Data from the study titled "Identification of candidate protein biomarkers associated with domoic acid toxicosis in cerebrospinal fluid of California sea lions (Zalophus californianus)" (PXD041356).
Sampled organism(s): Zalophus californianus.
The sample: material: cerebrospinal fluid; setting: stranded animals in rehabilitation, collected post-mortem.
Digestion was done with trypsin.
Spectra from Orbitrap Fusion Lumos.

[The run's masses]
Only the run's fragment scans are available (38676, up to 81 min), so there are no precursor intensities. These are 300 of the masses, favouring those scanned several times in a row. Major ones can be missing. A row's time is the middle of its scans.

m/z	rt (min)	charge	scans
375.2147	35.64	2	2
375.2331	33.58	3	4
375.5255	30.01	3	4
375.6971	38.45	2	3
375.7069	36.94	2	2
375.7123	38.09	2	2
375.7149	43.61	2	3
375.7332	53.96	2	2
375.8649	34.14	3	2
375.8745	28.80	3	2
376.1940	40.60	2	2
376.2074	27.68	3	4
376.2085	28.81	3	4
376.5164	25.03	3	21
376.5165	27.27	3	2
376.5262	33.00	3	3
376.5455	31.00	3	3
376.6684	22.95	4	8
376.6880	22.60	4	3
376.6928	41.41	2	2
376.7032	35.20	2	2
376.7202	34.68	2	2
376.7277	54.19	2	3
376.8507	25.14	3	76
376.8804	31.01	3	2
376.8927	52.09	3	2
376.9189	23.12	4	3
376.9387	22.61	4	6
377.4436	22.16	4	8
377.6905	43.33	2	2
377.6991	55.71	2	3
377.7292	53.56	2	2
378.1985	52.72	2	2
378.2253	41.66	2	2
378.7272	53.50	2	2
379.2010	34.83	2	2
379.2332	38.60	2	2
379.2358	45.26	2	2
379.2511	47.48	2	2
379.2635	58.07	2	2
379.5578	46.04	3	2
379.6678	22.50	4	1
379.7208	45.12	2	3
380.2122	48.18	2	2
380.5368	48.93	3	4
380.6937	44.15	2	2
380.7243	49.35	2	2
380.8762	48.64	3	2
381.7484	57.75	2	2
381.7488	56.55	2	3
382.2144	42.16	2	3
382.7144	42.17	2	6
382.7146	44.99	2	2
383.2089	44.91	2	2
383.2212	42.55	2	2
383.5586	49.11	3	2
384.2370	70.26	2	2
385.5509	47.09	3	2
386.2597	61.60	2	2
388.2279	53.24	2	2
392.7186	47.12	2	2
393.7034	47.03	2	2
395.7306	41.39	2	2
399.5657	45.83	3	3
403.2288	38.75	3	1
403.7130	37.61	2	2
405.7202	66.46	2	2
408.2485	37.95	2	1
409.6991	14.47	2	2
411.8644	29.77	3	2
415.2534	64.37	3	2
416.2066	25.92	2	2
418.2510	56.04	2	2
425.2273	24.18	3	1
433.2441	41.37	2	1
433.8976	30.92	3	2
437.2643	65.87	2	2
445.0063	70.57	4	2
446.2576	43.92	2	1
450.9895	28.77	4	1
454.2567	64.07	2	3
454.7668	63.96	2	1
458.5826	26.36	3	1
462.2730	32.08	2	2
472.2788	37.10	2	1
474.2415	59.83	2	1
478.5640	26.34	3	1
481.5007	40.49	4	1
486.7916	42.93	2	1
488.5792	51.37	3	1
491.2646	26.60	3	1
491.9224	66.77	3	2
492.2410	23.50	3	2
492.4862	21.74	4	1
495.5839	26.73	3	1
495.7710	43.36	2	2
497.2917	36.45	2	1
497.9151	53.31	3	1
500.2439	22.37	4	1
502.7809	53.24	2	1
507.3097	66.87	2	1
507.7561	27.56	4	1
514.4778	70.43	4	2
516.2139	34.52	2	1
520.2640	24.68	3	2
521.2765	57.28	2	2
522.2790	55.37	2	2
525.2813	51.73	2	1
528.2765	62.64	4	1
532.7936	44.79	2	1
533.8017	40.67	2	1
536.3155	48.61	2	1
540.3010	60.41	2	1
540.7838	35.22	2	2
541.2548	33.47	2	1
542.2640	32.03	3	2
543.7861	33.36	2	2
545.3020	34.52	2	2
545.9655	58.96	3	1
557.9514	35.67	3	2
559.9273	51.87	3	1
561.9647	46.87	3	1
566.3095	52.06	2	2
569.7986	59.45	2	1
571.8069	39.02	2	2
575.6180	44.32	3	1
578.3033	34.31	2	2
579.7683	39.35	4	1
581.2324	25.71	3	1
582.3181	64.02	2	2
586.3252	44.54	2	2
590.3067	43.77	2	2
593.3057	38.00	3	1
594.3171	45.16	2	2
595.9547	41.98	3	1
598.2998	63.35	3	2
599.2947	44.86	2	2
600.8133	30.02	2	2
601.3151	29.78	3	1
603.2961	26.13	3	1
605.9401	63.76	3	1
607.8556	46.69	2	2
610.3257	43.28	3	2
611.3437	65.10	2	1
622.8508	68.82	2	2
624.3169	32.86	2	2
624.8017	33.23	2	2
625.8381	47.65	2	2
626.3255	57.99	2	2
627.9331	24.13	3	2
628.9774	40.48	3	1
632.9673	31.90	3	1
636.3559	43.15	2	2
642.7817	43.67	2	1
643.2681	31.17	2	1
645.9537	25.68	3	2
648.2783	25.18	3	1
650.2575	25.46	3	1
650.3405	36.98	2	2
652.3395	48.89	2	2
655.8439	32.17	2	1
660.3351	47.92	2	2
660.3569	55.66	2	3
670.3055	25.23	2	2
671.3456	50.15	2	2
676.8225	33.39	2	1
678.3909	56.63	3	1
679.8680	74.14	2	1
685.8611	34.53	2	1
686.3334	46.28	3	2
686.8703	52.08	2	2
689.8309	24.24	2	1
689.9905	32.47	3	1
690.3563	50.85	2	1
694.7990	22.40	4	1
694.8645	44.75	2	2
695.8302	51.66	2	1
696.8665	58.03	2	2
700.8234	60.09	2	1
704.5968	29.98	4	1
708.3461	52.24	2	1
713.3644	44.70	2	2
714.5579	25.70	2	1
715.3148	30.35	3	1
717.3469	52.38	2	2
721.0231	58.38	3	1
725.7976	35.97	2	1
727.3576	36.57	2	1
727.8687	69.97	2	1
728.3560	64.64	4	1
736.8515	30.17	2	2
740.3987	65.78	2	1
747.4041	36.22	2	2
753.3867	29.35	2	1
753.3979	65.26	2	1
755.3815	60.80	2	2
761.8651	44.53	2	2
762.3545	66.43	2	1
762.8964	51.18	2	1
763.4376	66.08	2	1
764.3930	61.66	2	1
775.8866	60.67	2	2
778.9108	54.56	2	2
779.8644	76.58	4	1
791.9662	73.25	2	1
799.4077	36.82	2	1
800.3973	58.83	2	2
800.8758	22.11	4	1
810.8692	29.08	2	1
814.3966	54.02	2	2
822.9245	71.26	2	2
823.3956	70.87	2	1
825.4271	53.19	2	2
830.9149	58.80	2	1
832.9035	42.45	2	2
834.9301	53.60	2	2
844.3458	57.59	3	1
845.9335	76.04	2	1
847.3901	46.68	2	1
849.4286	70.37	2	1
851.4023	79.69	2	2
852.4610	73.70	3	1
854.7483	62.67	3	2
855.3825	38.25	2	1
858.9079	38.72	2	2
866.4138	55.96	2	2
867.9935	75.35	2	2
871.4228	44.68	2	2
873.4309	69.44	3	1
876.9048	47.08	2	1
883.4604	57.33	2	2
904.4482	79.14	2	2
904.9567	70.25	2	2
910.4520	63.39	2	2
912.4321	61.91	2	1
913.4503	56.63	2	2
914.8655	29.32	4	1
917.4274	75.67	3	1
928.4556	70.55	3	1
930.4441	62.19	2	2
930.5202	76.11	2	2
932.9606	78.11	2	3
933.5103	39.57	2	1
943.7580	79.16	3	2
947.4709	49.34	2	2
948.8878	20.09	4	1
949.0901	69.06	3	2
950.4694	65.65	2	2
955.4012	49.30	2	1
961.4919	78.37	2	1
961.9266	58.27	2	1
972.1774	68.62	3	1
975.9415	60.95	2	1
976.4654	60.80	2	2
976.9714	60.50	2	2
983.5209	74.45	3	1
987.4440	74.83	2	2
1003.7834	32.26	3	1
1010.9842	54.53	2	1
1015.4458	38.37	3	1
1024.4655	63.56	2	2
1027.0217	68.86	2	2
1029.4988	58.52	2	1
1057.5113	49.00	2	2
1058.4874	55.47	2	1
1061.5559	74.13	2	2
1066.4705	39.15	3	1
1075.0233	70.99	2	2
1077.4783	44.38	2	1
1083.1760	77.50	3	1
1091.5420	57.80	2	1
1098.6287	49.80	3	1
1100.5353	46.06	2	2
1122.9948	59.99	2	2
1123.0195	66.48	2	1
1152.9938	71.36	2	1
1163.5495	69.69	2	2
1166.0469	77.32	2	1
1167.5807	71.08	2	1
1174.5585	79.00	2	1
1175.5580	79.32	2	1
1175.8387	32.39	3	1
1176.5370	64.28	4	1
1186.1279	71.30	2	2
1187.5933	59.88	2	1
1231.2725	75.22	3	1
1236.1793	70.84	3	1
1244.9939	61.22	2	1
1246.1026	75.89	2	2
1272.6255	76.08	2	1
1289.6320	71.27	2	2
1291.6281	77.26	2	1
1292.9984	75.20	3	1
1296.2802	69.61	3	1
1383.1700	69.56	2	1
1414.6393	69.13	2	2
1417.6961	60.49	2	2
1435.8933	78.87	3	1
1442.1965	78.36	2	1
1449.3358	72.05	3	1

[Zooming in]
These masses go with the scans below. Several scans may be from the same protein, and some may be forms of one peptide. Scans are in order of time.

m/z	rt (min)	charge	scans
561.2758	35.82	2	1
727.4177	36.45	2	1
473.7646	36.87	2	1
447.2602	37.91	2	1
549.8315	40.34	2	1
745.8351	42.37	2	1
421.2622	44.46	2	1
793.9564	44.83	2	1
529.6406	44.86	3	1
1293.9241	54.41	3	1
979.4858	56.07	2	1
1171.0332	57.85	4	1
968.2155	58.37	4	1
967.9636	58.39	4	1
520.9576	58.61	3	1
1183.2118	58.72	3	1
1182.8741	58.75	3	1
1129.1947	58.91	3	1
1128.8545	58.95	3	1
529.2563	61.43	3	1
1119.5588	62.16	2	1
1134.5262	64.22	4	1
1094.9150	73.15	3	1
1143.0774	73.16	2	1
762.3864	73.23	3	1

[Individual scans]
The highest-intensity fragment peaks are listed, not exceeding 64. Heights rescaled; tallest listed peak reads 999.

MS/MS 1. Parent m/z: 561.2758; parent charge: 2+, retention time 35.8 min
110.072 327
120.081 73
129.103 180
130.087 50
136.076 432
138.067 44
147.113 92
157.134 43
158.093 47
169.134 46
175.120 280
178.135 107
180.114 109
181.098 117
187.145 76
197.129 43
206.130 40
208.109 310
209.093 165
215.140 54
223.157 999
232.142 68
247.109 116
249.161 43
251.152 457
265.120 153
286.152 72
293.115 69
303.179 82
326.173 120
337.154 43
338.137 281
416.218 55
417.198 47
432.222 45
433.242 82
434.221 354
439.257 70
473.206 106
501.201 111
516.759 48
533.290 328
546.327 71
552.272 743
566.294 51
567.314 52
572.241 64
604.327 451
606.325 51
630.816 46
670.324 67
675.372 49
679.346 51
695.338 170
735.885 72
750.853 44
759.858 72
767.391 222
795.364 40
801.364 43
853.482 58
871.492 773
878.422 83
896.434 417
Rank 1: QPEYAVMQR
Posterior probability: 99%
Other candidates: none
Peak labels: 136.076 is imm Y, 158.093 is y1-NH3, 175.120 is y1, 208.109 is b2-H2O, 209.093 is b2-NH3, 265.120 is internal EY-CO, 286.152 is y2-NH3, 293.115 is internal EY, 303.179 is y2, 337.154 is b3-H2O, 338.137 is b3-NH3, 417.198 is y3-NH3, 434.221 is y3, 501.201 is b4-NH3, 533.290 is y4, 552.272 is precursor-H2O++, 572.241 is b5-NH3, 604.327 is y5, 670.324 is b6-H2O, 767.391 is y6, 801.364 is b7-H2O, 878.422 is y7-H2O, 896.434 is y7
Apparently also in the isolation window: HIPVEIQGTK (2+, m/z 561.32): 147.113 is y1, 251.152 is b2, 433.242 is y4, 546.327 is y5, 675.372 is y6, 871.492 is y8

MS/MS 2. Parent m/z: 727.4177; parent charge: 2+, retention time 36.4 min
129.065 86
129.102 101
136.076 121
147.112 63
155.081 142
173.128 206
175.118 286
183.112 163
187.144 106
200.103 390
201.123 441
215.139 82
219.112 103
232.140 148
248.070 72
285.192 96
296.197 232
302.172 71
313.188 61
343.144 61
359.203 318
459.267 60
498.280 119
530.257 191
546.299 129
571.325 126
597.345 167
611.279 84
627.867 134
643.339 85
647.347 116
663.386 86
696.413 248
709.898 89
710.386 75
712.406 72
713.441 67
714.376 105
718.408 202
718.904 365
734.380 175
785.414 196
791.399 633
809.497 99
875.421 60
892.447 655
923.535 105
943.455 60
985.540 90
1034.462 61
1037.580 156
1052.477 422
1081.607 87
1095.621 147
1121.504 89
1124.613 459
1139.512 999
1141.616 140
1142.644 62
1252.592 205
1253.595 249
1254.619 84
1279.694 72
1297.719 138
Rank 1: GAAISNNIVVRPSR
Posterior probability: 90%
Other candidates: none
Peak labels: 129.065 is b2, 175.118 is y1, 200.103 is b3, 285.192 is a4, 313.188 is b4, 359.203 is y3, 498.280 is y4-NH3, 571.325 is y10++, 597.345 is y5-NH3, 611.279 is b7-NH3, 627.867 is y11++, 663.386 is y12++, 696.413 is y6-NH3, 713.441 is y6, 718.408 is precursor-H2O++, 718.904 is precursor-NH3++, 809.497 is y7-NH3, 923.535 is y8-NH3, 1037.580 is y9-NH3, 1095.621 is b11, 1124.613 is y10-NH3

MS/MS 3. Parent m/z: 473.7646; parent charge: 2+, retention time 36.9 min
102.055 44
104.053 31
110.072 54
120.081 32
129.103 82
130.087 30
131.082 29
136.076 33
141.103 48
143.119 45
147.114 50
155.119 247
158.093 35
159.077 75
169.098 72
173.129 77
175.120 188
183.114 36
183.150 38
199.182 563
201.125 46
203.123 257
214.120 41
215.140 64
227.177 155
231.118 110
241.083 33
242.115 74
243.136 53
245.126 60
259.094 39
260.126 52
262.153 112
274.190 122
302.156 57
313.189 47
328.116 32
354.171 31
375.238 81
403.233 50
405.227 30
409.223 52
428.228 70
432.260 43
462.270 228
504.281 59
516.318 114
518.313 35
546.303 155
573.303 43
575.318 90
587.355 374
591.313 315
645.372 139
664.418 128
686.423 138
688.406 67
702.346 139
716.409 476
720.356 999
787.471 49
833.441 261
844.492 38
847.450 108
Rank 1: VMAVNSLGR
Posterior probability: 90%
Other candidates: LLEESISR (confidence 5%)
Another sequence also explains some of the peaks.
Peak labels, assuming the first: 104.053 is imm M, 158.093 is y1-NH3, 175.120 is y1, 203.123 is a2, 231.118 is b2, 302.156 is b3, 432.260 is y4, 546.303 is y5, 645.372 is y6, 716.409 is y7, 847.450 is y8
Apparently also in the isolation window: TGTVALEVR (2+, m/z 473.27): 159.077 is b2, 260.126 is b3, 274.190 is y2, 403.233 is y3, 516.318 is y4, 587.355 is y5, 686.423 is y6, 787.471 is y7, 844.492 is y8

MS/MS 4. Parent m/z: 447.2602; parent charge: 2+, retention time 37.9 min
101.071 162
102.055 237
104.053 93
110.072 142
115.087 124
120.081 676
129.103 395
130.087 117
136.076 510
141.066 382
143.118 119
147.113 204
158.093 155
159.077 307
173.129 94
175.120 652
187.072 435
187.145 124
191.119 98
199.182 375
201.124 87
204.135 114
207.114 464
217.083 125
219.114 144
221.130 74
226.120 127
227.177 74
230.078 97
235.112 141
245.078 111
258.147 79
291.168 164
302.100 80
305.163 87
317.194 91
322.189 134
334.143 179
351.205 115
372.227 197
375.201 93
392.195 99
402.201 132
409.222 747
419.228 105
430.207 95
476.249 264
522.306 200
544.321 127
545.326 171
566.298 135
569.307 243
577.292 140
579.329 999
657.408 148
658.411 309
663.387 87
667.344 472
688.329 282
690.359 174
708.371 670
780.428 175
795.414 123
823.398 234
Rank 1: ILTFQGSK
Posterior probability: 99%
Other candidates: none
Peak labels: 101.071 is imm Q, 120.081 is imm F, 129.103 is y1-H2O, 130.087 is y1-NH3, 147.113 is y1, 199.182 is a2, 227.177 is b2, 291.168 is y3, 402.201 is y4-NH3, 419.228 is y4, 566.298 is y5, 667.344 is y6, 780.428 is y7
Apparently also in the isolation window: ADEGISFR (2+, m/z 447.72): 175.120 is y1, 187.072 is b2, 322.189 is y2, 409.222 is y3, 522.306 is y4, 579.329 is y5, 708.371 is y6, 823.398 is y7

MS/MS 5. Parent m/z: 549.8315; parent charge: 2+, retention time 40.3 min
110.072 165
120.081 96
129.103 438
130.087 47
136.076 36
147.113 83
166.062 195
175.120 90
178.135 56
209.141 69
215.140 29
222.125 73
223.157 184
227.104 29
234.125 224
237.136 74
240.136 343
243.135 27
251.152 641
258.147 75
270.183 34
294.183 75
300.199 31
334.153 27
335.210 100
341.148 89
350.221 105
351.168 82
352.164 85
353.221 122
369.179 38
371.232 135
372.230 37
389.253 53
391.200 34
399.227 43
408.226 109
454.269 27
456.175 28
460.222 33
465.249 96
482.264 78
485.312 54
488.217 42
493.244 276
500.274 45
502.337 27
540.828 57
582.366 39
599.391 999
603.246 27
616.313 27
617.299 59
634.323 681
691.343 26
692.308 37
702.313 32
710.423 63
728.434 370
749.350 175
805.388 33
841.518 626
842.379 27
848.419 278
Rank 1: EKLEPITLR
Posterior probability: 99%
Other candidates: none
Peak labels: 175.120 is y1, 240.136 is b2-H2O, 258.147 is b2, 300.199 is y5++, 353.221 is b3-H2O, 371.232 is b3, 372.230 is y3-NH3, 389.253 is y3, 482.264 is b4-H2O, 485.312 is y8++, 500.274 is b4, 502.337 is y4, 540.828 is precursor-H2O++, 582.366 is y5-NH3, 599.391 is y5, 710.423 is y6-H2O, 728.434 is y6, 841.518 is y7
Apparently also in the isolation window: LHVDPENFK (2+, m/z 549.78): 147.113 is y1, 251.152 is b2, 294.183 is y2, 350.221 is b3, 408.226 is y3, 465.249 is b4, 634.323 is y5, 691.343 is b6, 749.350 is y6, 805.388 is b7, 848.419 is y7

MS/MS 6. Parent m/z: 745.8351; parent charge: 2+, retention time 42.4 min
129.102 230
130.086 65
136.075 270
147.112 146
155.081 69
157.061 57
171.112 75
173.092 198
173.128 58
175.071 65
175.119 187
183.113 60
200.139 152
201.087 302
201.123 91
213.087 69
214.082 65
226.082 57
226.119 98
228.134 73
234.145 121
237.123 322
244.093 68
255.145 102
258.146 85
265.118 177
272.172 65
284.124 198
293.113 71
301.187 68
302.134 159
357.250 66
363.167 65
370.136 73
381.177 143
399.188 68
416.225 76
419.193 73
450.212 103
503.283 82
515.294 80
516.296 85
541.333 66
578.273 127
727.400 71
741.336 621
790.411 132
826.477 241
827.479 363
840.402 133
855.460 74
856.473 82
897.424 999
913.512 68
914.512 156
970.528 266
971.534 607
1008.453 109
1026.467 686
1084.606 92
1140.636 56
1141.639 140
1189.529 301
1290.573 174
Rank 1: AETYEGVYQCTAR
Posterior probability: 99%
Other candidates: none
Peak labels: 136.075 is imm Y, 173.092 is a2, 175.119 is y1, 201.087 is b2, 237.123 is internal TY-CO, 265.118 is internal TY, 284.124 is b3-H2O, 293.113 is internal YE, 302.134 is b3, 450.212 is y4, 578.273 is y5, 741.336 is y6, 840.402 is y7, 897.424 is y8, 1008.453 is y9-H2O, 1026.467 is y9, 1189.529 is y10, 1290.573 is y11

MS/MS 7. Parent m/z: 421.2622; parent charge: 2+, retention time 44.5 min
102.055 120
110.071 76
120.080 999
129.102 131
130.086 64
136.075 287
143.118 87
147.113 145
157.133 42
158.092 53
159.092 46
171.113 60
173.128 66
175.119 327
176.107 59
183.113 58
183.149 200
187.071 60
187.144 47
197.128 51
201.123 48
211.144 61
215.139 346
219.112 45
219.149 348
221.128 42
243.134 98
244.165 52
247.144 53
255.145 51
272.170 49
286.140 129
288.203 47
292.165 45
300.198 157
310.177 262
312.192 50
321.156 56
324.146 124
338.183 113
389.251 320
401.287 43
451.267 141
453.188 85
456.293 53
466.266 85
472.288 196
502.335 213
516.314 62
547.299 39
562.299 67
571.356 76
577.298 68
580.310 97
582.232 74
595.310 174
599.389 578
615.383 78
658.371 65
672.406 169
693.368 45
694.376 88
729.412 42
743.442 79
Compared with scan 5, the neutral mass is about 257.14 Da lighter. Recurring here: scan 5's y1, y3, y4, y5 and y5++. Shifted by that mass: scan 5's b4 to 243.134 (b2 here).
Rank 1: LEPITLR
Posterior probability: 98%
Other candidates: none
Peak labels: 102.055 is imm E, 158.092 is y1-NH3, 175.119 is y1, 215.139 is a2, 243.134 is b2, 288.203 is y2, 300.198 is y5++, 312.192 is a3, 389.251 is y3, 502.335 is y4, 599.389 is y5

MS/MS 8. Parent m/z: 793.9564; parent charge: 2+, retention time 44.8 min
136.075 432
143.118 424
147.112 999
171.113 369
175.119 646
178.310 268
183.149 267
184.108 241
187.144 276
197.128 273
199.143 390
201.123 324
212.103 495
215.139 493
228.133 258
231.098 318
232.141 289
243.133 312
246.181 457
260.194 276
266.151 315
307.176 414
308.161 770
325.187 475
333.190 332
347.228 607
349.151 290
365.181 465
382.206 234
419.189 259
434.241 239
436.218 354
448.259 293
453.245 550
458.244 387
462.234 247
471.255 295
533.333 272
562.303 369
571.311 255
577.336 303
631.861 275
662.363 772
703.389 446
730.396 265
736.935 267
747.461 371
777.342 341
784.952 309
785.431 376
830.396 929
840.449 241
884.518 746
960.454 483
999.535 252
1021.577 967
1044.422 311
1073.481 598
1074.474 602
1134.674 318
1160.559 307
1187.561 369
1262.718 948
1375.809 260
Rank 1: NPLGAIHHTISVTVK
Posterior probability: 99%
Other candidates: none
Peak labels: 143.118 is internal LG-CO, 147.112 is y1, 171.113 is internal LG, 184.108 is a2, 187.144 is internal TI-CO, 197.128 is internal TI-H2O, 201.123 is internal IS, 212.103 is b2, 215.139 is internal TI, 246.181 is y2, 307.176 is b3-H2O, 308.161 is b3-NH3, 325.187 is b3, 347.228 is y3, 365.181 is b4-NH3, 382.206 is b4, 436.218 is b5-NH3, 453.245 is b5, 471.255 is b9++, 533.333 is y5, 562.303 is b11-H2O++, 571.311 is b11++, 631.861 is y12++, 662.363 is b13-H2O++, 703.389 is b7, 736.935 is y14++, 747.461 is y7, 784.952 is precursor-H2O++, 785.431 is precursor-NH3++, 840.449 is b8, 884.518 is y8, 1021.577 is y9, 1134.674 is y10, 1262.718 is y12, 1375.809 is y13

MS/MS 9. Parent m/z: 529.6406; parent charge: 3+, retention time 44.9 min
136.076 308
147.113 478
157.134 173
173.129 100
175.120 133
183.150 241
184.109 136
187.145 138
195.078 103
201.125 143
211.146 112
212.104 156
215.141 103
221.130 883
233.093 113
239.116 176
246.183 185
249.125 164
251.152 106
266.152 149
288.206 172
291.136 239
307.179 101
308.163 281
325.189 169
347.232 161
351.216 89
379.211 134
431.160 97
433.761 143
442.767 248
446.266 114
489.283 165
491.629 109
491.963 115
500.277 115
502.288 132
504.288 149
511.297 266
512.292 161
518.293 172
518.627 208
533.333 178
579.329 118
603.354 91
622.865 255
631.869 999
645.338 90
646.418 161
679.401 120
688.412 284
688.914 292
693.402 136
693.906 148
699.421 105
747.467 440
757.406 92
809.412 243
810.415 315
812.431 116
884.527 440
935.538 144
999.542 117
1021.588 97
The same neutral mass as scan 8, in a different charge state and at about the same time. Recurring here: scan 8's y1, y2, y3, y5, y7, y8, y9 and y12++.
Rank 1: NPLGAIHHTISVTVK
Posterior probability: 99%
Other candidates: none
Peak labels: 147.113 is y1, 173.129 is internal IS-CO, 183.150 is internal PL-CO, 184.109 is a2, 195.078 is b2-NH3, 201.125 is internal IS, 211.146 is internal PL, 212.104 is b2, 215.141 is y4-NH3++, 239.116 is internal HT, 246.183 is y2, 251.152 is internal IH, 307.179 is b3-H2O, 308.163 is b3-NH3, 325.189 is b3, 347.232 is y3, 379.211 is internal GAIH, 433.761 is y8-H2O++, 442.767 is y8++, 491.629 is y14+++, 491.963 is y14+++ iso1, 502.288 is y9-H2O++, 511.297 is y9++, 533.333 is y5, 603.354 is y11++, 622.865 is y12-H2O++, 631.869 is y12++, 646.418 is y6, 679.401 is y13-H2O++, 688.412 is y13++, 688.914 is y13++ iso1, 747.467 is y7, 884.527 is y8, 1021.588 is y9

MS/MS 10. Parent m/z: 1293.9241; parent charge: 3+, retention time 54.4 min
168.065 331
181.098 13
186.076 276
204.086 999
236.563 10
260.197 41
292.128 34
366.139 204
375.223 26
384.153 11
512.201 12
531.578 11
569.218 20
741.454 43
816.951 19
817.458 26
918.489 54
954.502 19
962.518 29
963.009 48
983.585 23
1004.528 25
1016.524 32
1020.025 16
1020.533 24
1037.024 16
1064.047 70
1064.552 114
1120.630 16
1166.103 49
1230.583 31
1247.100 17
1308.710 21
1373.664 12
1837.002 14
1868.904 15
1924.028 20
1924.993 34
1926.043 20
Rank 1: YQPINSTHELGPLVDLK plus an N-glycan near 1956 Da; its composition is open
Posterior probability: 90%
Other candidates: none
Peak labels: 168.065 is HexNAc-2H2O, 186.076 is HexNAc-H2O, 204.086 is HexNAc, 260.197 is y2, 292.128 is b2, 366.139 is HexHexNAc, 375.223 is y3, 512.201 is HexHexNAcFuc, 741.454 is y7, 816.951 is y15++, 817.458 is y15++ iso1, 962.518 is Y0++, 983.585 is y9, 1064.047 is Y1++, 1064.552 is Y1++ iso1, 1120.630 is y10, 1308.710 is y12, 1924.028 is Y0

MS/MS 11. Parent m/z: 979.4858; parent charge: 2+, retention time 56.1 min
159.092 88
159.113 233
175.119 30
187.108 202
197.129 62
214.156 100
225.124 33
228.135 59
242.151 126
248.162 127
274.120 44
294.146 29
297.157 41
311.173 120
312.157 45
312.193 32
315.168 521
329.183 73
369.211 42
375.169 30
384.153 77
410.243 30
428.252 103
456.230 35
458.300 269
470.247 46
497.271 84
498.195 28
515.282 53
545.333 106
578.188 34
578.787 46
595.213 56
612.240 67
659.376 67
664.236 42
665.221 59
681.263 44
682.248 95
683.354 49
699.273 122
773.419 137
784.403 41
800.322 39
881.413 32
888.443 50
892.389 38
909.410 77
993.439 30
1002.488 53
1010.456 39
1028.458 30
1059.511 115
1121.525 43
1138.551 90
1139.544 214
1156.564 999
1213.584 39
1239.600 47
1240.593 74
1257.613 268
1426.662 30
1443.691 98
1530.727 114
Rank 1: SVQLSWTPGNDNNSPITK
Posterior probability: 99%
Other candidates: none
Peak labels: 159.092 is imm W, 159.113 is a2, 187.108 is b2, 214.156 is internal QL-CO, 228.135 is internal VQ, 242.151 is internal QL, 248.162 is y2, 274.120 is internal SW, 297.157 is b3-H2O, 311.173 is internal QLS-H2O, 312.193 is internal PIT, 315.168 is b3, 329.183 is internal QLS, 375.169 is internal SWT, 384.153 is internal PGND, 410.243 is b4-H2O, 428.252 is b4, 458.300 is y4, 497.271 is b5-H2O, 498.195 is internal PGNDN, 515.282 is b5, 545.333 is y5, 578.787 is y11++, 612.240 is internal PGNDNN, 659.376 is y6, 683.354 is b6-H2O, 773.419 is y7, 784.403 is b7-H2O, 888.443 is y8, 1002.488 is y9, 1059.511 is y10, 1138.551 is y11-H2O, 1139.544 is y11-NH3, 1156.564 is y11, 1239.600 is y12-H2O, 1240.593 is y12-NH3, 1257.613 is y12, 1426.662 is y13-NH3, 1443.691 is y13, 1530.727 is y14

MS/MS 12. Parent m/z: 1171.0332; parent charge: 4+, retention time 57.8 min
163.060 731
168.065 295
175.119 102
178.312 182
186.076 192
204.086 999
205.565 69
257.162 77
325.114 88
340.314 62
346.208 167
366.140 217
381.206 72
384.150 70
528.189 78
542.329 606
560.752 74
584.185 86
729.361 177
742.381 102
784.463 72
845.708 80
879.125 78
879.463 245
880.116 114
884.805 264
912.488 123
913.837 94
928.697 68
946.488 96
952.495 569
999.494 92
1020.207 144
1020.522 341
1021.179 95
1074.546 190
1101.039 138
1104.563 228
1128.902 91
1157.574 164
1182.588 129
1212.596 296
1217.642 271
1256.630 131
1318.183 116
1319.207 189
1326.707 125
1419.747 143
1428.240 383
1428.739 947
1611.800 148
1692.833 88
Rank 1: GSALREDIYVLHENGTLEIPVAQK, glycosylated (about 2029 Da of glycan, composition uncertain)
Posterior probability: 90%
Other candidates: none
Peak labels: 168.065 is HexNAc-2H2O, 186.076 is HexNAc-H2O, 204.086 is HexNAc, 257.162 is y2-H2O, 346.208 is y3, 366.140 is HexHexNAc, 528.189 is Hex2HexNAc, 542.329 is y5, 729.361 is b7, 742.381 is b13++, 784.463 is y7, 884.805 is Y0+++, 952.495 is Y1+++, 999.494 is b18++, 1020.207 is Y2+++, 1104.563 is b10, 1217.642 is b11, 1326.707 is Y0++, 1428.240 is Y1++, 1428.739 is Y1++ iso1

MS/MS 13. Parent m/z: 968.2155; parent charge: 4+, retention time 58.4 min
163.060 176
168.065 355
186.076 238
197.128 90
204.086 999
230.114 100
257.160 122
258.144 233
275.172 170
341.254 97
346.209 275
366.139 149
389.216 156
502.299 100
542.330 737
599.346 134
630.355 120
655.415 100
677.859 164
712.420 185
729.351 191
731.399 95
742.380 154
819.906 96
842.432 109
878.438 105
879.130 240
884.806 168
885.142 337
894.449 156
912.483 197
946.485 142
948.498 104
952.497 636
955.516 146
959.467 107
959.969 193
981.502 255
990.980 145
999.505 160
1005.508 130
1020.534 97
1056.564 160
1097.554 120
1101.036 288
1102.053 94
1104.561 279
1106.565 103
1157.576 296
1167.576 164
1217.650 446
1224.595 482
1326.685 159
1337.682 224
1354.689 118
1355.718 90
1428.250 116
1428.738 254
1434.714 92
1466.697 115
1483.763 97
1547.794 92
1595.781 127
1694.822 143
Rank 1: GSALREDIYVLHEN[Glycan:HexNAc2Hex5]GTLEIPVAQK selected as M+1
Posterior probability: 90%
Other candidates: none
Peak labels: 168.065 is HexNAc-2H2O, 186.076 is HexNAc-H2O, 197.128 is internal PV, 204.086 is HexNAc, 257.160 is y2-H2O, 258.144 is y2-NH3, 275.172 is y2, 346.209 is y3, 366.139 is HexHexNAc, 542.330 is y5, 655.415 is y6, 677.859 is b12++, 729.351 is b7, 742.380 is b13++, 842.432 is b8, 878.438 is b16++, 884.806 is Y0+++, 885.142 is Y0+++ iso1, 952.497 is Y1+++, 990.980 is b18-NH3++, 999.505 is b18++, 1005.508 is b9, 1104.561 is b10, 1217.650 is b11, 1326.685 is Y0++, 1337.682 is b12-NH3, 1428.250 is Y1++, 1483.763 is b13

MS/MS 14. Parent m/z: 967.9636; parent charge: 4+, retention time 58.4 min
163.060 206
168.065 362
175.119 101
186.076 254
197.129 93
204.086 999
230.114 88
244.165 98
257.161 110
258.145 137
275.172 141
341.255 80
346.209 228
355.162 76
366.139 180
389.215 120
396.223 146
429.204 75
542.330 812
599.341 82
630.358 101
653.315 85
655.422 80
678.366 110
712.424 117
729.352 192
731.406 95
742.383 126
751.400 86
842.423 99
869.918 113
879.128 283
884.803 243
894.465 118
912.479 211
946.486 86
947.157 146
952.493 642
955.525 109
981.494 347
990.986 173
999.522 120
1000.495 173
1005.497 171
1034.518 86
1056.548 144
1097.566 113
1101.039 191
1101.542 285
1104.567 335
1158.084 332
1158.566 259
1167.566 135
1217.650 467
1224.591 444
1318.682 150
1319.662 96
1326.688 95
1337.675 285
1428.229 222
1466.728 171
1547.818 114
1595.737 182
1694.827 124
Rank 1: GSALREDIYVLHEN[Glycan:HexNAc2Hex5]GTLEIPVAQK
Posterior probability: 90%
Other candidates: none
Peak labels: 168.065 is HexNAc-2H2O, 186.076 is HexNAc-H2O, 197.129 is internal PV, 204.086 is HexNAc, 257.161 is y2-H2O, 258.145 is y2-NH3, 275.172 is y2, 346.209 is y3, 366.139 is HexHexNAc, 396.223 is internal PVAQ, 542.330 is y5, 729.352 is b7, 742.383 is b13++, 869.918 is b16-NH3++, 884.803 is Y0+++, 952.493 is Y1+++, 990.986 is b18-NH3++, 1005.497 is b9, 1104.567 is b10, 1217.650 is b11, 1337.675 is b12-NH3, 1466.728 is b13-NH3

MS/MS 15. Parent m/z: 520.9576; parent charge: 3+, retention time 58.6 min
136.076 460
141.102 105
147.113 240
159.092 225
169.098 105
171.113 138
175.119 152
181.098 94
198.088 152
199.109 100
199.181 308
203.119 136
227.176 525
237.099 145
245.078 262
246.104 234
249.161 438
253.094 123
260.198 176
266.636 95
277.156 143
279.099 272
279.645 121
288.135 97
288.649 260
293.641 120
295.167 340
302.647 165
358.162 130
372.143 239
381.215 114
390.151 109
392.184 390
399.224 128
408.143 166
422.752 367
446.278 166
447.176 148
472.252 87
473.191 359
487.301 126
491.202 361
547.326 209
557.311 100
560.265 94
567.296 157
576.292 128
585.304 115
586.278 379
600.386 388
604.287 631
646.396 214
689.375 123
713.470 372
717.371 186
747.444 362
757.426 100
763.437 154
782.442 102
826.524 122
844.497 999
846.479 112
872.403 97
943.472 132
Rank 1: HDHTLIPTVTWLK
Posterior probability: 99%
Other candidates: none
Peak labels: 147.113 is y1, 159.092 is imm W, 171.113 is internal PT-CO, 181.098 is internal PT-H2O, 199.109 is internal PT, 199.181 is internal LI-CO, 227.176 is internal LI, 237.099 is b4-H2O++, 246.104 is b4++, 253.094 is b2, 260.198 is y2, 288.135 is internal TW, 293.641 is b5-H2O++, 302.647 is b5++, 372.143 is b3-H2O, 390.151 is b3, 399.224 is internal PTVT, 422.752 is y7++, 446.278 is y3, 473.191 is b4-H2O, 491.202 is b4, 547.326 is y4, 576.292 is a5, 585.304 is internal PTVTW, 586.278 is b5-H2O, 604.287 is b5, 646.396 is y5, 689.375 is a6, 717.371 is b6, 747.444 is y6, 844.497 is y7

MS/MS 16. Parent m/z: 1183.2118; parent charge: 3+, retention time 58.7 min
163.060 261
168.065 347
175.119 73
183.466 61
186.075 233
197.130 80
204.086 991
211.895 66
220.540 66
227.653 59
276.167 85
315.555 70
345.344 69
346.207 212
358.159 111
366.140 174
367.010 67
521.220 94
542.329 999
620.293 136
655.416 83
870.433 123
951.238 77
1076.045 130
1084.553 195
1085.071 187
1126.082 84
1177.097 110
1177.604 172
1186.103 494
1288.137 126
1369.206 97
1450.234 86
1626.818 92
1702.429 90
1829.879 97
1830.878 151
Rank 1: EDIYVLHEN[Glycan:HexNAc2Hex6]GTLEIPVAQK selected as M+1
Posterior probability: 90%
Other candidates: none
Peak labels: 168.065 is HexNAc-2H2O, 186.075 is HexNAc-H2O, 197.130 is internal PV, 204.086 is HexNAc, 346.207 is y3, 358.159 is b3, 366.140 is HexHexNAc, 521.220 is b4, 542.329 is y5, 620.293 is b5, 655.416 is y6, 870.433 is b7, 1084.553 is Y0++, 1186.103 is Y1++, 1626.818 is b14

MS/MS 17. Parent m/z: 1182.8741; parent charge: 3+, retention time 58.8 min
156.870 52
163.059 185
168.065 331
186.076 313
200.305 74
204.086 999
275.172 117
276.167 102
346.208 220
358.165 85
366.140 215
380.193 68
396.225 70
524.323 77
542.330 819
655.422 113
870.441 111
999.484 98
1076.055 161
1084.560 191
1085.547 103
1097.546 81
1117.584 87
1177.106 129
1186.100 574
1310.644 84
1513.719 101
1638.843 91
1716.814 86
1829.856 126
Rank 1: EDIYVLHEN[Glycan:HexNAc2Hex6]GTLEIPVAQK
Posterior probability: 90%
Other candidates: none
Peak labels: 168.065 is HexNAc-2H2O, 186.076 is HexNAc-H2O, 204.086 is HexNAc, 275.172 is y2, 346.208 is y3, 358.165 is b3, 366.140 is HexHexNAc, 380.193 is internal LHE, 396.225 is internal PVAQ, 542.330 is y5, 655.422 is y6, 870.441 is b7, 999.484 is b8, 1084.560 is Y0++, 1186.100 is Y1++, 1513.719 is b13

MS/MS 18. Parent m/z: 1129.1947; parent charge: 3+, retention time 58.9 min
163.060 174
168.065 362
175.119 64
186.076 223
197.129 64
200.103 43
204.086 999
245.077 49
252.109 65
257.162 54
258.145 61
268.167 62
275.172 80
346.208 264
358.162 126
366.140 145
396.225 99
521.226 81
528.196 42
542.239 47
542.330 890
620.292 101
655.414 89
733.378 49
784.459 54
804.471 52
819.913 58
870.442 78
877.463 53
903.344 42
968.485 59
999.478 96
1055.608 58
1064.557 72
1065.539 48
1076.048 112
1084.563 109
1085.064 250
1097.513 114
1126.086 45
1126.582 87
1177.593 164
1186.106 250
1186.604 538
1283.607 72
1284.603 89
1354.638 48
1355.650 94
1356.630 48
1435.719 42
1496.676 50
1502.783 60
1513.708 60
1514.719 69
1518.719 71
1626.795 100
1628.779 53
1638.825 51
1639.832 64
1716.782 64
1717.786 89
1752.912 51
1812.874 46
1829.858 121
Rank 1: EDIYVLHEN[Glycan:HexNAc2Hex5]GTLEIPVAQK selected as M+1
Posterior probability: 90%
Other candidates: none
Peak labels: 168.065 is HexNAc-2H2O, 186.076 is HexNAc-H2O, 197.129 is internal PV, 200.103 is internal AQ, 204.086 is HexNAc, 245.077 is b2, 257.162 is y2-H2O, 258.145 is y2-NH3, 268.167 is internal PVA, 275.172 is y2, 346.208 is y3, 358.162 is b3, 366.140 is HexHexNAc, 396.225 is internal PVAQ, 521.226 is b4, 528.196 is Hex2HexNAc, 542.330 is y5, 620.292 is b5, 655.414 is y6, 733.378 is b6, 784.459 is y7, 870.442 is b7, 999.478 is b8, 1055.608 is y10, 1084.563 is Y0++, 1085.064 is Y0++ iso1, 1186.106 is Y1++, 1186.604 is Y1++ iso1, 1496.676 is b13-NH3, 1513.708 is b13, 1514.719 is b13 iso1, 1626.795 is b14

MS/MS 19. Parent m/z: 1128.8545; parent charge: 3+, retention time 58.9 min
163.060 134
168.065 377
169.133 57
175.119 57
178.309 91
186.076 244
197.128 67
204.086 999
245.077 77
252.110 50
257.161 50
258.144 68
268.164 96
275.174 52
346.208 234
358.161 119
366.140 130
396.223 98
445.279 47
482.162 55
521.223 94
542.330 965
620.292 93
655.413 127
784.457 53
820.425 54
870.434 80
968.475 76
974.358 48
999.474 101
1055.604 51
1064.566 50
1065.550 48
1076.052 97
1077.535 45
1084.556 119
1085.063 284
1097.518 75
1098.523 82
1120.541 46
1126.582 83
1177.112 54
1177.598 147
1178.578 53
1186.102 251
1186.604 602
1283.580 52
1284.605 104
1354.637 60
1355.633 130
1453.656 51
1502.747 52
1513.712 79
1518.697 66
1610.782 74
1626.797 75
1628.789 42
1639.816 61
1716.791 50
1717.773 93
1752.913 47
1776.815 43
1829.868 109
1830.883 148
Rank 1: EDIYVLHEN[Glycan:HexNAc2Hex5]GTLEIPVAQK
Posterior probability: 90%
Other candidates: none
Peak labels: 168.065 is HexNAc-2H2O, 169.133 is internal PV-CO, 186.076 is HexNAc-H2O, 197.128 is internal PV, 204.086 is HexNAc, 245.077 is b2, 257.161 is y2-H2O, 258.144 is y2-NH3, 268.164 is internal PVA, 275.174 is y2, 346.208 is y3, 358.161 is b3, 366.140 is HexHexNAc, 396.223 is internal PVAQ, 445.279 is y4, 521.223 is b4, 542.330 is y5, 620.292 is b5, 655.413 is y6, 784.457 is y7, 870.434 is b7, 999.474 is b8, 1055.604 is y10, 1084.556 is Y0++, 1085.063 is Y0++ iso1, 1186.102 is Y1++, 1186.604 is Y1++ iso1, 1513.712 is b13, 1626.797 is b14

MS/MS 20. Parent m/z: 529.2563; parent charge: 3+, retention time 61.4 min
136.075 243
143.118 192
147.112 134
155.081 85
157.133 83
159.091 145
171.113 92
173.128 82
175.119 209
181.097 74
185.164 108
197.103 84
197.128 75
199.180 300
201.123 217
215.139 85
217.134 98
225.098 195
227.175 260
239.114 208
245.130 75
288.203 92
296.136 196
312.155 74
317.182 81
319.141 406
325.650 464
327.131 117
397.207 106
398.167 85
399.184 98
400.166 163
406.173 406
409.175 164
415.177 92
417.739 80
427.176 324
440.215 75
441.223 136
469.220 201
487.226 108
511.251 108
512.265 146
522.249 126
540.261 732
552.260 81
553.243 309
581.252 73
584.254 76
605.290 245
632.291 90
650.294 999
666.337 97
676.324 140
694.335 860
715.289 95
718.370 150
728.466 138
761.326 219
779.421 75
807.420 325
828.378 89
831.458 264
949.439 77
Rank 1: THGMLPGLEPFSHY
Posterior probability: 99%
Other candidates: none
Peak labels: 136.075 is imm Y, 143.118 is internal GL-CO, 155.081 is internal PG, 171.113 is internal GL, 197.103 is internal SH-CO, 225.098 is internal SH, 239.114 is b2, 245.130 is internal ML, 296.136 is b3, 319.141 is y2, 325.650 is y5++, 397.207 is internal PGLE, 399.184 is a4, 406.173 is y3, 427.176 is b4, 469.220 is internal PFSH, 512.265 is a5, 522.249 is b5-H2O, 540.261 is b5, 553.243 is y4, 650.294 is y5, 666.337 is a7, 676.324 is b7-H2O, 694.335 is b7, 761.326 is y6-H2O, 779.421 is a8, 807.420 is b8, 949.439 is y8

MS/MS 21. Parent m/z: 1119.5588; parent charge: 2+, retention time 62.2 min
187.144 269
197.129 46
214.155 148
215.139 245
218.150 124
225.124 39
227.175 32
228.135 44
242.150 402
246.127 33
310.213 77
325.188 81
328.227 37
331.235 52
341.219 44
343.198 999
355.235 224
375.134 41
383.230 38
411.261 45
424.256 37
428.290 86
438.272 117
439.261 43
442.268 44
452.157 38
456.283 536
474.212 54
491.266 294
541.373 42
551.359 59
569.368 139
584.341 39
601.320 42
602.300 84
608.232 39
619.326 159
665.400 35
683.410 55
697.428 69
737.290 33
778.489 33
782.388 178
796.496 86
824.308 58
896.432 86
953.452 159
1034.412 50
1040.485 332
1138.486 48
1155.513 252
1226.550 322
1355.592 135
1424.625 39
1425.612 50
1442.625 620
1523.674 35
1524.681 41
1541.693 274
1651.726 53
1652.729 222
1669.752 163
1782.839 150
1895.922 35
Rank 1: TLQIIQVSEADSGNYQC[Carbamidomethyl]IAK
Posterior probability: 99%
Other candidates: none
Peak labels: 187.144 is a2, 197.129 is b2-H2O, 214.155 is internal LQ-CO, 215.139 is b2, 218.150 is y2, 227.175 is internal II, 228.135 is internal QV, 242.150 is internal LQ, 325.188 is b3-H2O, 331.235 is y3, 341.219 is internal IQV, 343.198 is b3, 355.235 is internal LQI, 428.290 is a4, 438.272 is b4-H2O, 439.261 is b4-NH3, 456.283 is b4, 491.266 is y4, 541.373 is a5, 551.359 is b5-H2O, 569.368 is b5, 602.300 is y5-NH3, 619.326 is y5, 697.428 is b6, 778.489 is b7-H2O, 782.388 is y6, 796.496 is b7, 896.432 is y7, 953.452 is y8, 1040.485 is y9, 1138.486 is y10-NH3, 1155.513 is y10, 1226.550 is y11, 1355.592 is y12, 1424.625 is y13-H2O, 1442.625 is y13, 1523.674 is y14-H2O, 1524.681 is y14-NH3, 1541.693 is y14, 1652.729 is y15-NH3, 1669.752 is y15, 1782.839 is y16, 1895.922 is y17

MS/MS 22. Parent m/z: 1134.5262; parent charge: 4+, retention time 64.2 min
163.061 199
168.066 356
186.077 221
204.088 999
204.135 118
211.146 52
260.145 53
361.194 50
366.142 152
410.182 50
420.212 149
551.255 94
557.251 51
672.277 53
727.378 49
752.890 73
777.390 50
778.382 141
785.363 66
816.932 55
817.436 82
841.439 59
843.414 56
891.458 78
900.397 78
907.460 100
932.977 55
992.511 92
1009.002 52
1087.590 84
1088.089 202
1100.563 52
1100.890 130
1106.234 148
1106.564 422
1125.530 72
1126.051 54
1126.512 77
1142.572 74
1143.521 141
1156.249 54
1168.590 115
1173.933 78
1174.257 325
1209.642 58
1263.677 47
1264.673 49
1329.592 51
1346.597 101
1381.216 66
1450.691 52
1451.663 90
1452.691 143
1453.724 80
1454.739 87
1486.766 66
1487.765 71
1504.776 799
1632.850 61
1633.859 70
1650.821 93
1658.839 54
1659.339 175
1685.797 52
Rank 1: N[Glycan:HexNAc2Hex5]GTHFDIDKDPLVTMKPGSGTLTINIMSEGK selected as M+2
Posterior probability: 90%
Other candidates: none
Peak labels: 168.066 is HexNAc-2H2O, 186.077 is HexNAc-H2O, 204.088 is HexNAc, 204.135 is y2, 211.146 is internal PL, 260.145 is internal MK, 361.194 is internal TMK, 366.142 is HexHexNAc, 410.182 is b4, 420.212 is y4, 551.255 is y5, 557.251 is b5, 672.277 is b6, 752.890 is y15++, 777.390 is b14++, 778.382 is y7, 785.363 is b7, 816.932 is y16++, 817.436 is y16++ iso1, 891.458 is y8, 900.397 is b8, 932.977 is y18++, 992.511 is y9, 1087.590 is y21++, 1088.089 is y21++ iso1, 1106.234 is Y0+++, 1106.564 is Y0+++ iso1, 1143.521 is b10, 1173.933 is Y1+++, 1174.257 is Y1+++ iso1, 1263.677 is y12, 1264.673 is y12 iso1, 1486.766 is y15-H2O, 1487.765 is y15-NH3, 1504.776 is y15, 1632.850 is y16, 1633.859 is y16 iso1, 1658.839 is Y0++, 1659.339 is Y0++ iso1

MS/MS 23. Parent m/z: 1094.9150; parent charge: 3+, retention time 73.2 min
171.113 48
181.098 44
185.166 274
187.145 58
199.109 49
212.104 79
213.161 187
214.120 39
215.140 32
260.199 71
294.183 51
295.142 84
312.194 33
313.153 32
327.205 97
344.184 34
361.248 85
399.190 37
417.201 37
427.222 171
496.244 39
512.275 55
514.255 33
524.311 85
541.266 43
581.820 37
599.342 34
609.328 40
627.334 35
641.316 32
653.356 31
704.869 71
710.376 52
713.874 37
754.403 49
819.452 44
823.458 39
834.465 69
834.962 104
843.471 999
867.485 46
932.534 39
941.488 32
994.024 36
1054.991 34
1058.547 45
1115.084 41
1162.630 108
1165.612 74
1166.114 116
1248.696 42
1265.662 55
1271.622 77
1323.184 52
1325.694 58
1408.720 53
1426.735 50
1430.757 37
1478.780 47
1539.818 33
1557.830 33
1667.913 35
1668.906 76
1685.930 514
Rank 1: IVNPTLDSLTLEWDPPSRPNGILTEYTLK
Posterior probability: 99%
Other candidates: none
Peak labels: 171.113 is internal GI, 181.098 is internal PT-H2O, 185.166 is a2, 187.145 is internal TL-CO, 199.109 is internal PT, 212.104 is internal NP, 213.161 is b2, 214.120 is internal VN, 215.140 is internal TL, 260.199 is y2, 294.183 is internal PTL-H2O, 295.142 is internal NPT-H2O, 312.194 is internal PTL, 313.153 is internal NPT, 327.205 is b3, 344.184 is internal TLE, 361.248 is y3, 417.201 is internal TLDS, 427.222 is internal PTLD, 514.255 is internal PTLDS, 524.311 is y4, 627.334 is internal PTLDSL, 653.356 is y5, 754.403 is y6, 834.465 is y15-H2O++, 834.962 is y15-NH3++, 843.471 is y15++, 867.485 is y7, 994.024 is y17++, 1058.547 is y18++, 1115.084 is y19++, 1165.612 is y20++, 1166.114 is y20++ iso1, 1248.696 is y11, 1265.662 is y22++, 1323.184 is y23++, 1478.780 is y26++, 1667.913 is y15-H2O, 1668.906 is y15-NH3, 1685.930 is y15

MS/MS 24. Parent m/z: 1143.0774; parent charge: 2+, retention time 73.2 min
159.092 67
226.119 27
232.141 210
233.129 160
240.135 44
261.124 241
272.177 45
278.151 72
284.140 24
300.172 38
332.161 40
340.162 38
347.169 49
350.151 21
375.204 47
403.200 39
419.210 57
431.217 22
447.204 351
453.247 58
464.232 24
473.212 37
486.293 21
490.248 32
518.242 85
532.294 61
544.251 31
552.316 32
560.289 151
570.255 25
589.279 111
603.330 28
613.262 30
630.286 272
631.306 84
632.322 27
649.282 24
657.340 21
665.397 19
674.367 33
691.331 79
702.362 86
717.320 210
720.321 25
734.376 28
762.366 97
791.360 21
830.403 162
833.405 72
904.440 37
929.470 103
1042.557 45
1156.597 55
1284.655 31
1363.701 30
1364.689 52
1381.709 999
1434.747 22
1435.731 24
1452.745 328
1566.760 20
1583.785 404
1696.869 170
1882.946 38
Rank 1: AAPYWIMAPQNLVLSPGEDGR
Posterior probability: 99%
Other candidates: none
Peak labels: 159.092 is imm W, 226.119 is internal PQ, 232.141 is y2, 233.129 is internal PY-CO, 240.135 is b3, 261.124 is internal PY, 272.177 is internal WI-CO, 300.172 is internal WI, 332.161 is internal APY, 340.162 is internal PQN, 347.169 is y3, 350.151 is internal YW, 375.204 is a4, 403.200 is b4, 447.204 is internal PYW, 453.247 is internal PQNL, 518.242 is internal APYW, 552.316 is internal PQNLV, 560.289 is internal PYWI, 589.279 is b5, 613.262 is y6-NH3, 630.286 is y6, 665.397 is internal PQNLVL, 674.367 is a6, 691.331 is internal PYWIM, 702.362 is b6, 717.320 is y7, 762.366 is internal PYWIMA, 830.403 is y8, 833.405 is b7, 904.440 is b8, 929.470 is y9, 1042.557 is y10, 1156.597 is y11, 1284.655 is y12, 1363.701 is y13-H2O, 1364.689 is y13-NH3, 1381.709 is y13, 1434.747 is y14-H2O, 1435.731 is y14-NH3, 1452.745 is y14, 1566.760 is y15-NH3, 1583.785 is y15, 1696.869 is y16, 1882.946 is y17

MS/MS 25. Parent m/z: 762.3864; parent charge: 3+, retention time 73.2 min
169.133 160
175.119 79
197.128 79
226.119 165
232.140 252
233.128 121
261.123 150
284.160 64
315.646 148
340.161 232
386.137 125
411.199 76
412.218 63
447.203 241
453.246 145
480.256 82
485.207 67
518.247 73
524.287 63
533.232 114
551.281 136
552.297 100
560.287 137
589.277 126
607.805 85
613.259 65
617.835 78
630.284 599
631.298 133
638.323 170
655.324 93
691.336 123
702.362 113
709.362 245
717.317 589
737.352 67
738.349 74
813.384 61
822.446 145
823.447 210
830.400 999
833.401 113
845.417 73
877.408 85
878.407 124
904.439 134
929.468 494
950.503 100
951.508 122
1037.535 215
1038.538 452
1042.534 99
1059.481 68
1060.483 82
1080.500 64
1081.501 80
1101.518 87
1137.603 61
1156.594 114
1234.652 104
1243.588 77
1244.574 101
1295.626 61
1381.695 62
The same neutral mass as scan 24, in a different charge state and at about the same time. Recurring here: scan 24's b8, y2, y6, y7, y8, y9, y11 and y13.
Rank 1: AAPYWIMAPQNLVLSPGEDGR
Posterior probability: 99%
Other candidates: none
Peak labels: 175.119 is y1, 226.119 is internal PQ, 232.140 is y2, 233.128 is internal PY-CO, 261.123 is internal PY, 315.646 is y6++, 340.161 is internal PQN, 411.199 is internal APQN, 447.203 is internal PYW, 453.246 is internal PQNL, 533.232 is y5, 560.287 is internal PYWI, 589.277 is b5, 613.259 is y6-NH3, 630.284 is y6, 702.362 is b6, 717.317 is y7, 830.400 is y8, 833.401 is b7, 904.439 is b8, 929.468 is y9, 1156.594 is y11, 1243.588 is b11, 1381.695 is y13

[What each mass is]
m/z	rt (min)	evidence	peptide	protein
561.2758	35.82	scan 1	QPEYAVMQR	NRCAM
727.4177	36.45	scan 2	GAAISNNIVVRPSR	NRCAM
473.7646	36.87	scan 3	VMAVNSLGR	NRCAM
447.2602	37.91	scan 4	ILTFQGSK	NRCAM
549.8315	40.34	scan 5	EKLEPITLR	NRCAM
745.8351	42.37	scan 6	AETYEGVYQCTAR	NRCAM
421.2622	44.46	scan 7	LEPITLR	NRCAM
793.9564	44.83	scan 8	NPLGAIHHTISVTVK	NRCAM
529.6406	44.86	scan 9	NPLGAIHHTISVTVK	NRCAM
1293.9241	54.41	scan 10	YQPINSTHELGPLVDLK plus an N-glycan near 1956 Da; its composition is open	NRCAM
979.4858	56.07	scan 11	SVQLSWTPGNDNNSPITK	NRCAM
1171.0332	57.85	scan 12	GSALREDIYVLHENGTLEIPVAQK plus an N-glycan near 2029 Da; its composition is open	NRCAM
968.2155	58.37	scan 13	GSALREDIYVLHEN[Glycan:HexNAc2Hex5]GTLEIPVAQK selected as M+1	NRCAM
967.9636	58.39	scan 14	GSALREDIYVLHEN[Glycan:HexNAc2Hex5]GTLEIPVAQK	NRCAM
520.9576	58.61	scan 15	HDHTLIPTVTWLK	NRCAM
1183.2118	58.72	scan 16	EDIYVLHEN[Glycan:HexNAc2Hex6]GTLEIPVAQK selected as M+1	NRCAM
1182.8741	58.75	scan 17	EDIYVLHEN[Glycan:HexNAc2Hex6]GTLEIPVAQK	NRCAM
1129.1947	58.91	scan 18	EDIYVLHEN[Glycan:HexNAc2Hex5]GTLEIPVAQK selected as M+1	NRCAM
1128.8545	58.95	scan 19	EDIYVLHEN[Glycan:HexNAc2Hex5]GTLEIPVAQK	NRCAM
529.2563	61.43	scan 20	THGMLPGLEPFSHY	NRCAM
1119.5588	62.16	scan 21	TLQIIQVSEADSGNYQC[Carbamidomethyl]IAK	NRCAM
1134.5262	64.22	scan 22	N[Glycan:HexNAc2Hex5]GTHFDIDKDPLVTMKPGSGTLTINIMSEGK selected as M+2	NRCAM
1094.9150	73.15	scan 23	IVNPTLDSLTLEWDPPSRPNGILTEYTLK	NRCAM
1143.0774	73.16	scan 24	AAPYWIMAPQNLVLSPGEDGR	NRCAM
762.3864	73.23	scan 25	AAPYWIMAPQNLVLSPGEDGR	NRCAM

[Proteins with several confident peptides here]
- Scans 1, 2, 3, 4, 5, 6, 7, 8, 9, 10, 11, 12, 13, 14, 15, 16, 17, 18, 19, 20, 21, 22, 23, 24 and 25: 18 peptides of Neuronal cell adhesion molecule (NRCAM, A0A6J2BBU1). These scans cover residues 83-126, 130-143, 150-158, 324-379, 494-517, 551-559, 571-583, 662-679, 721-729, 903-924 and 960-1005 of its 1211 residues.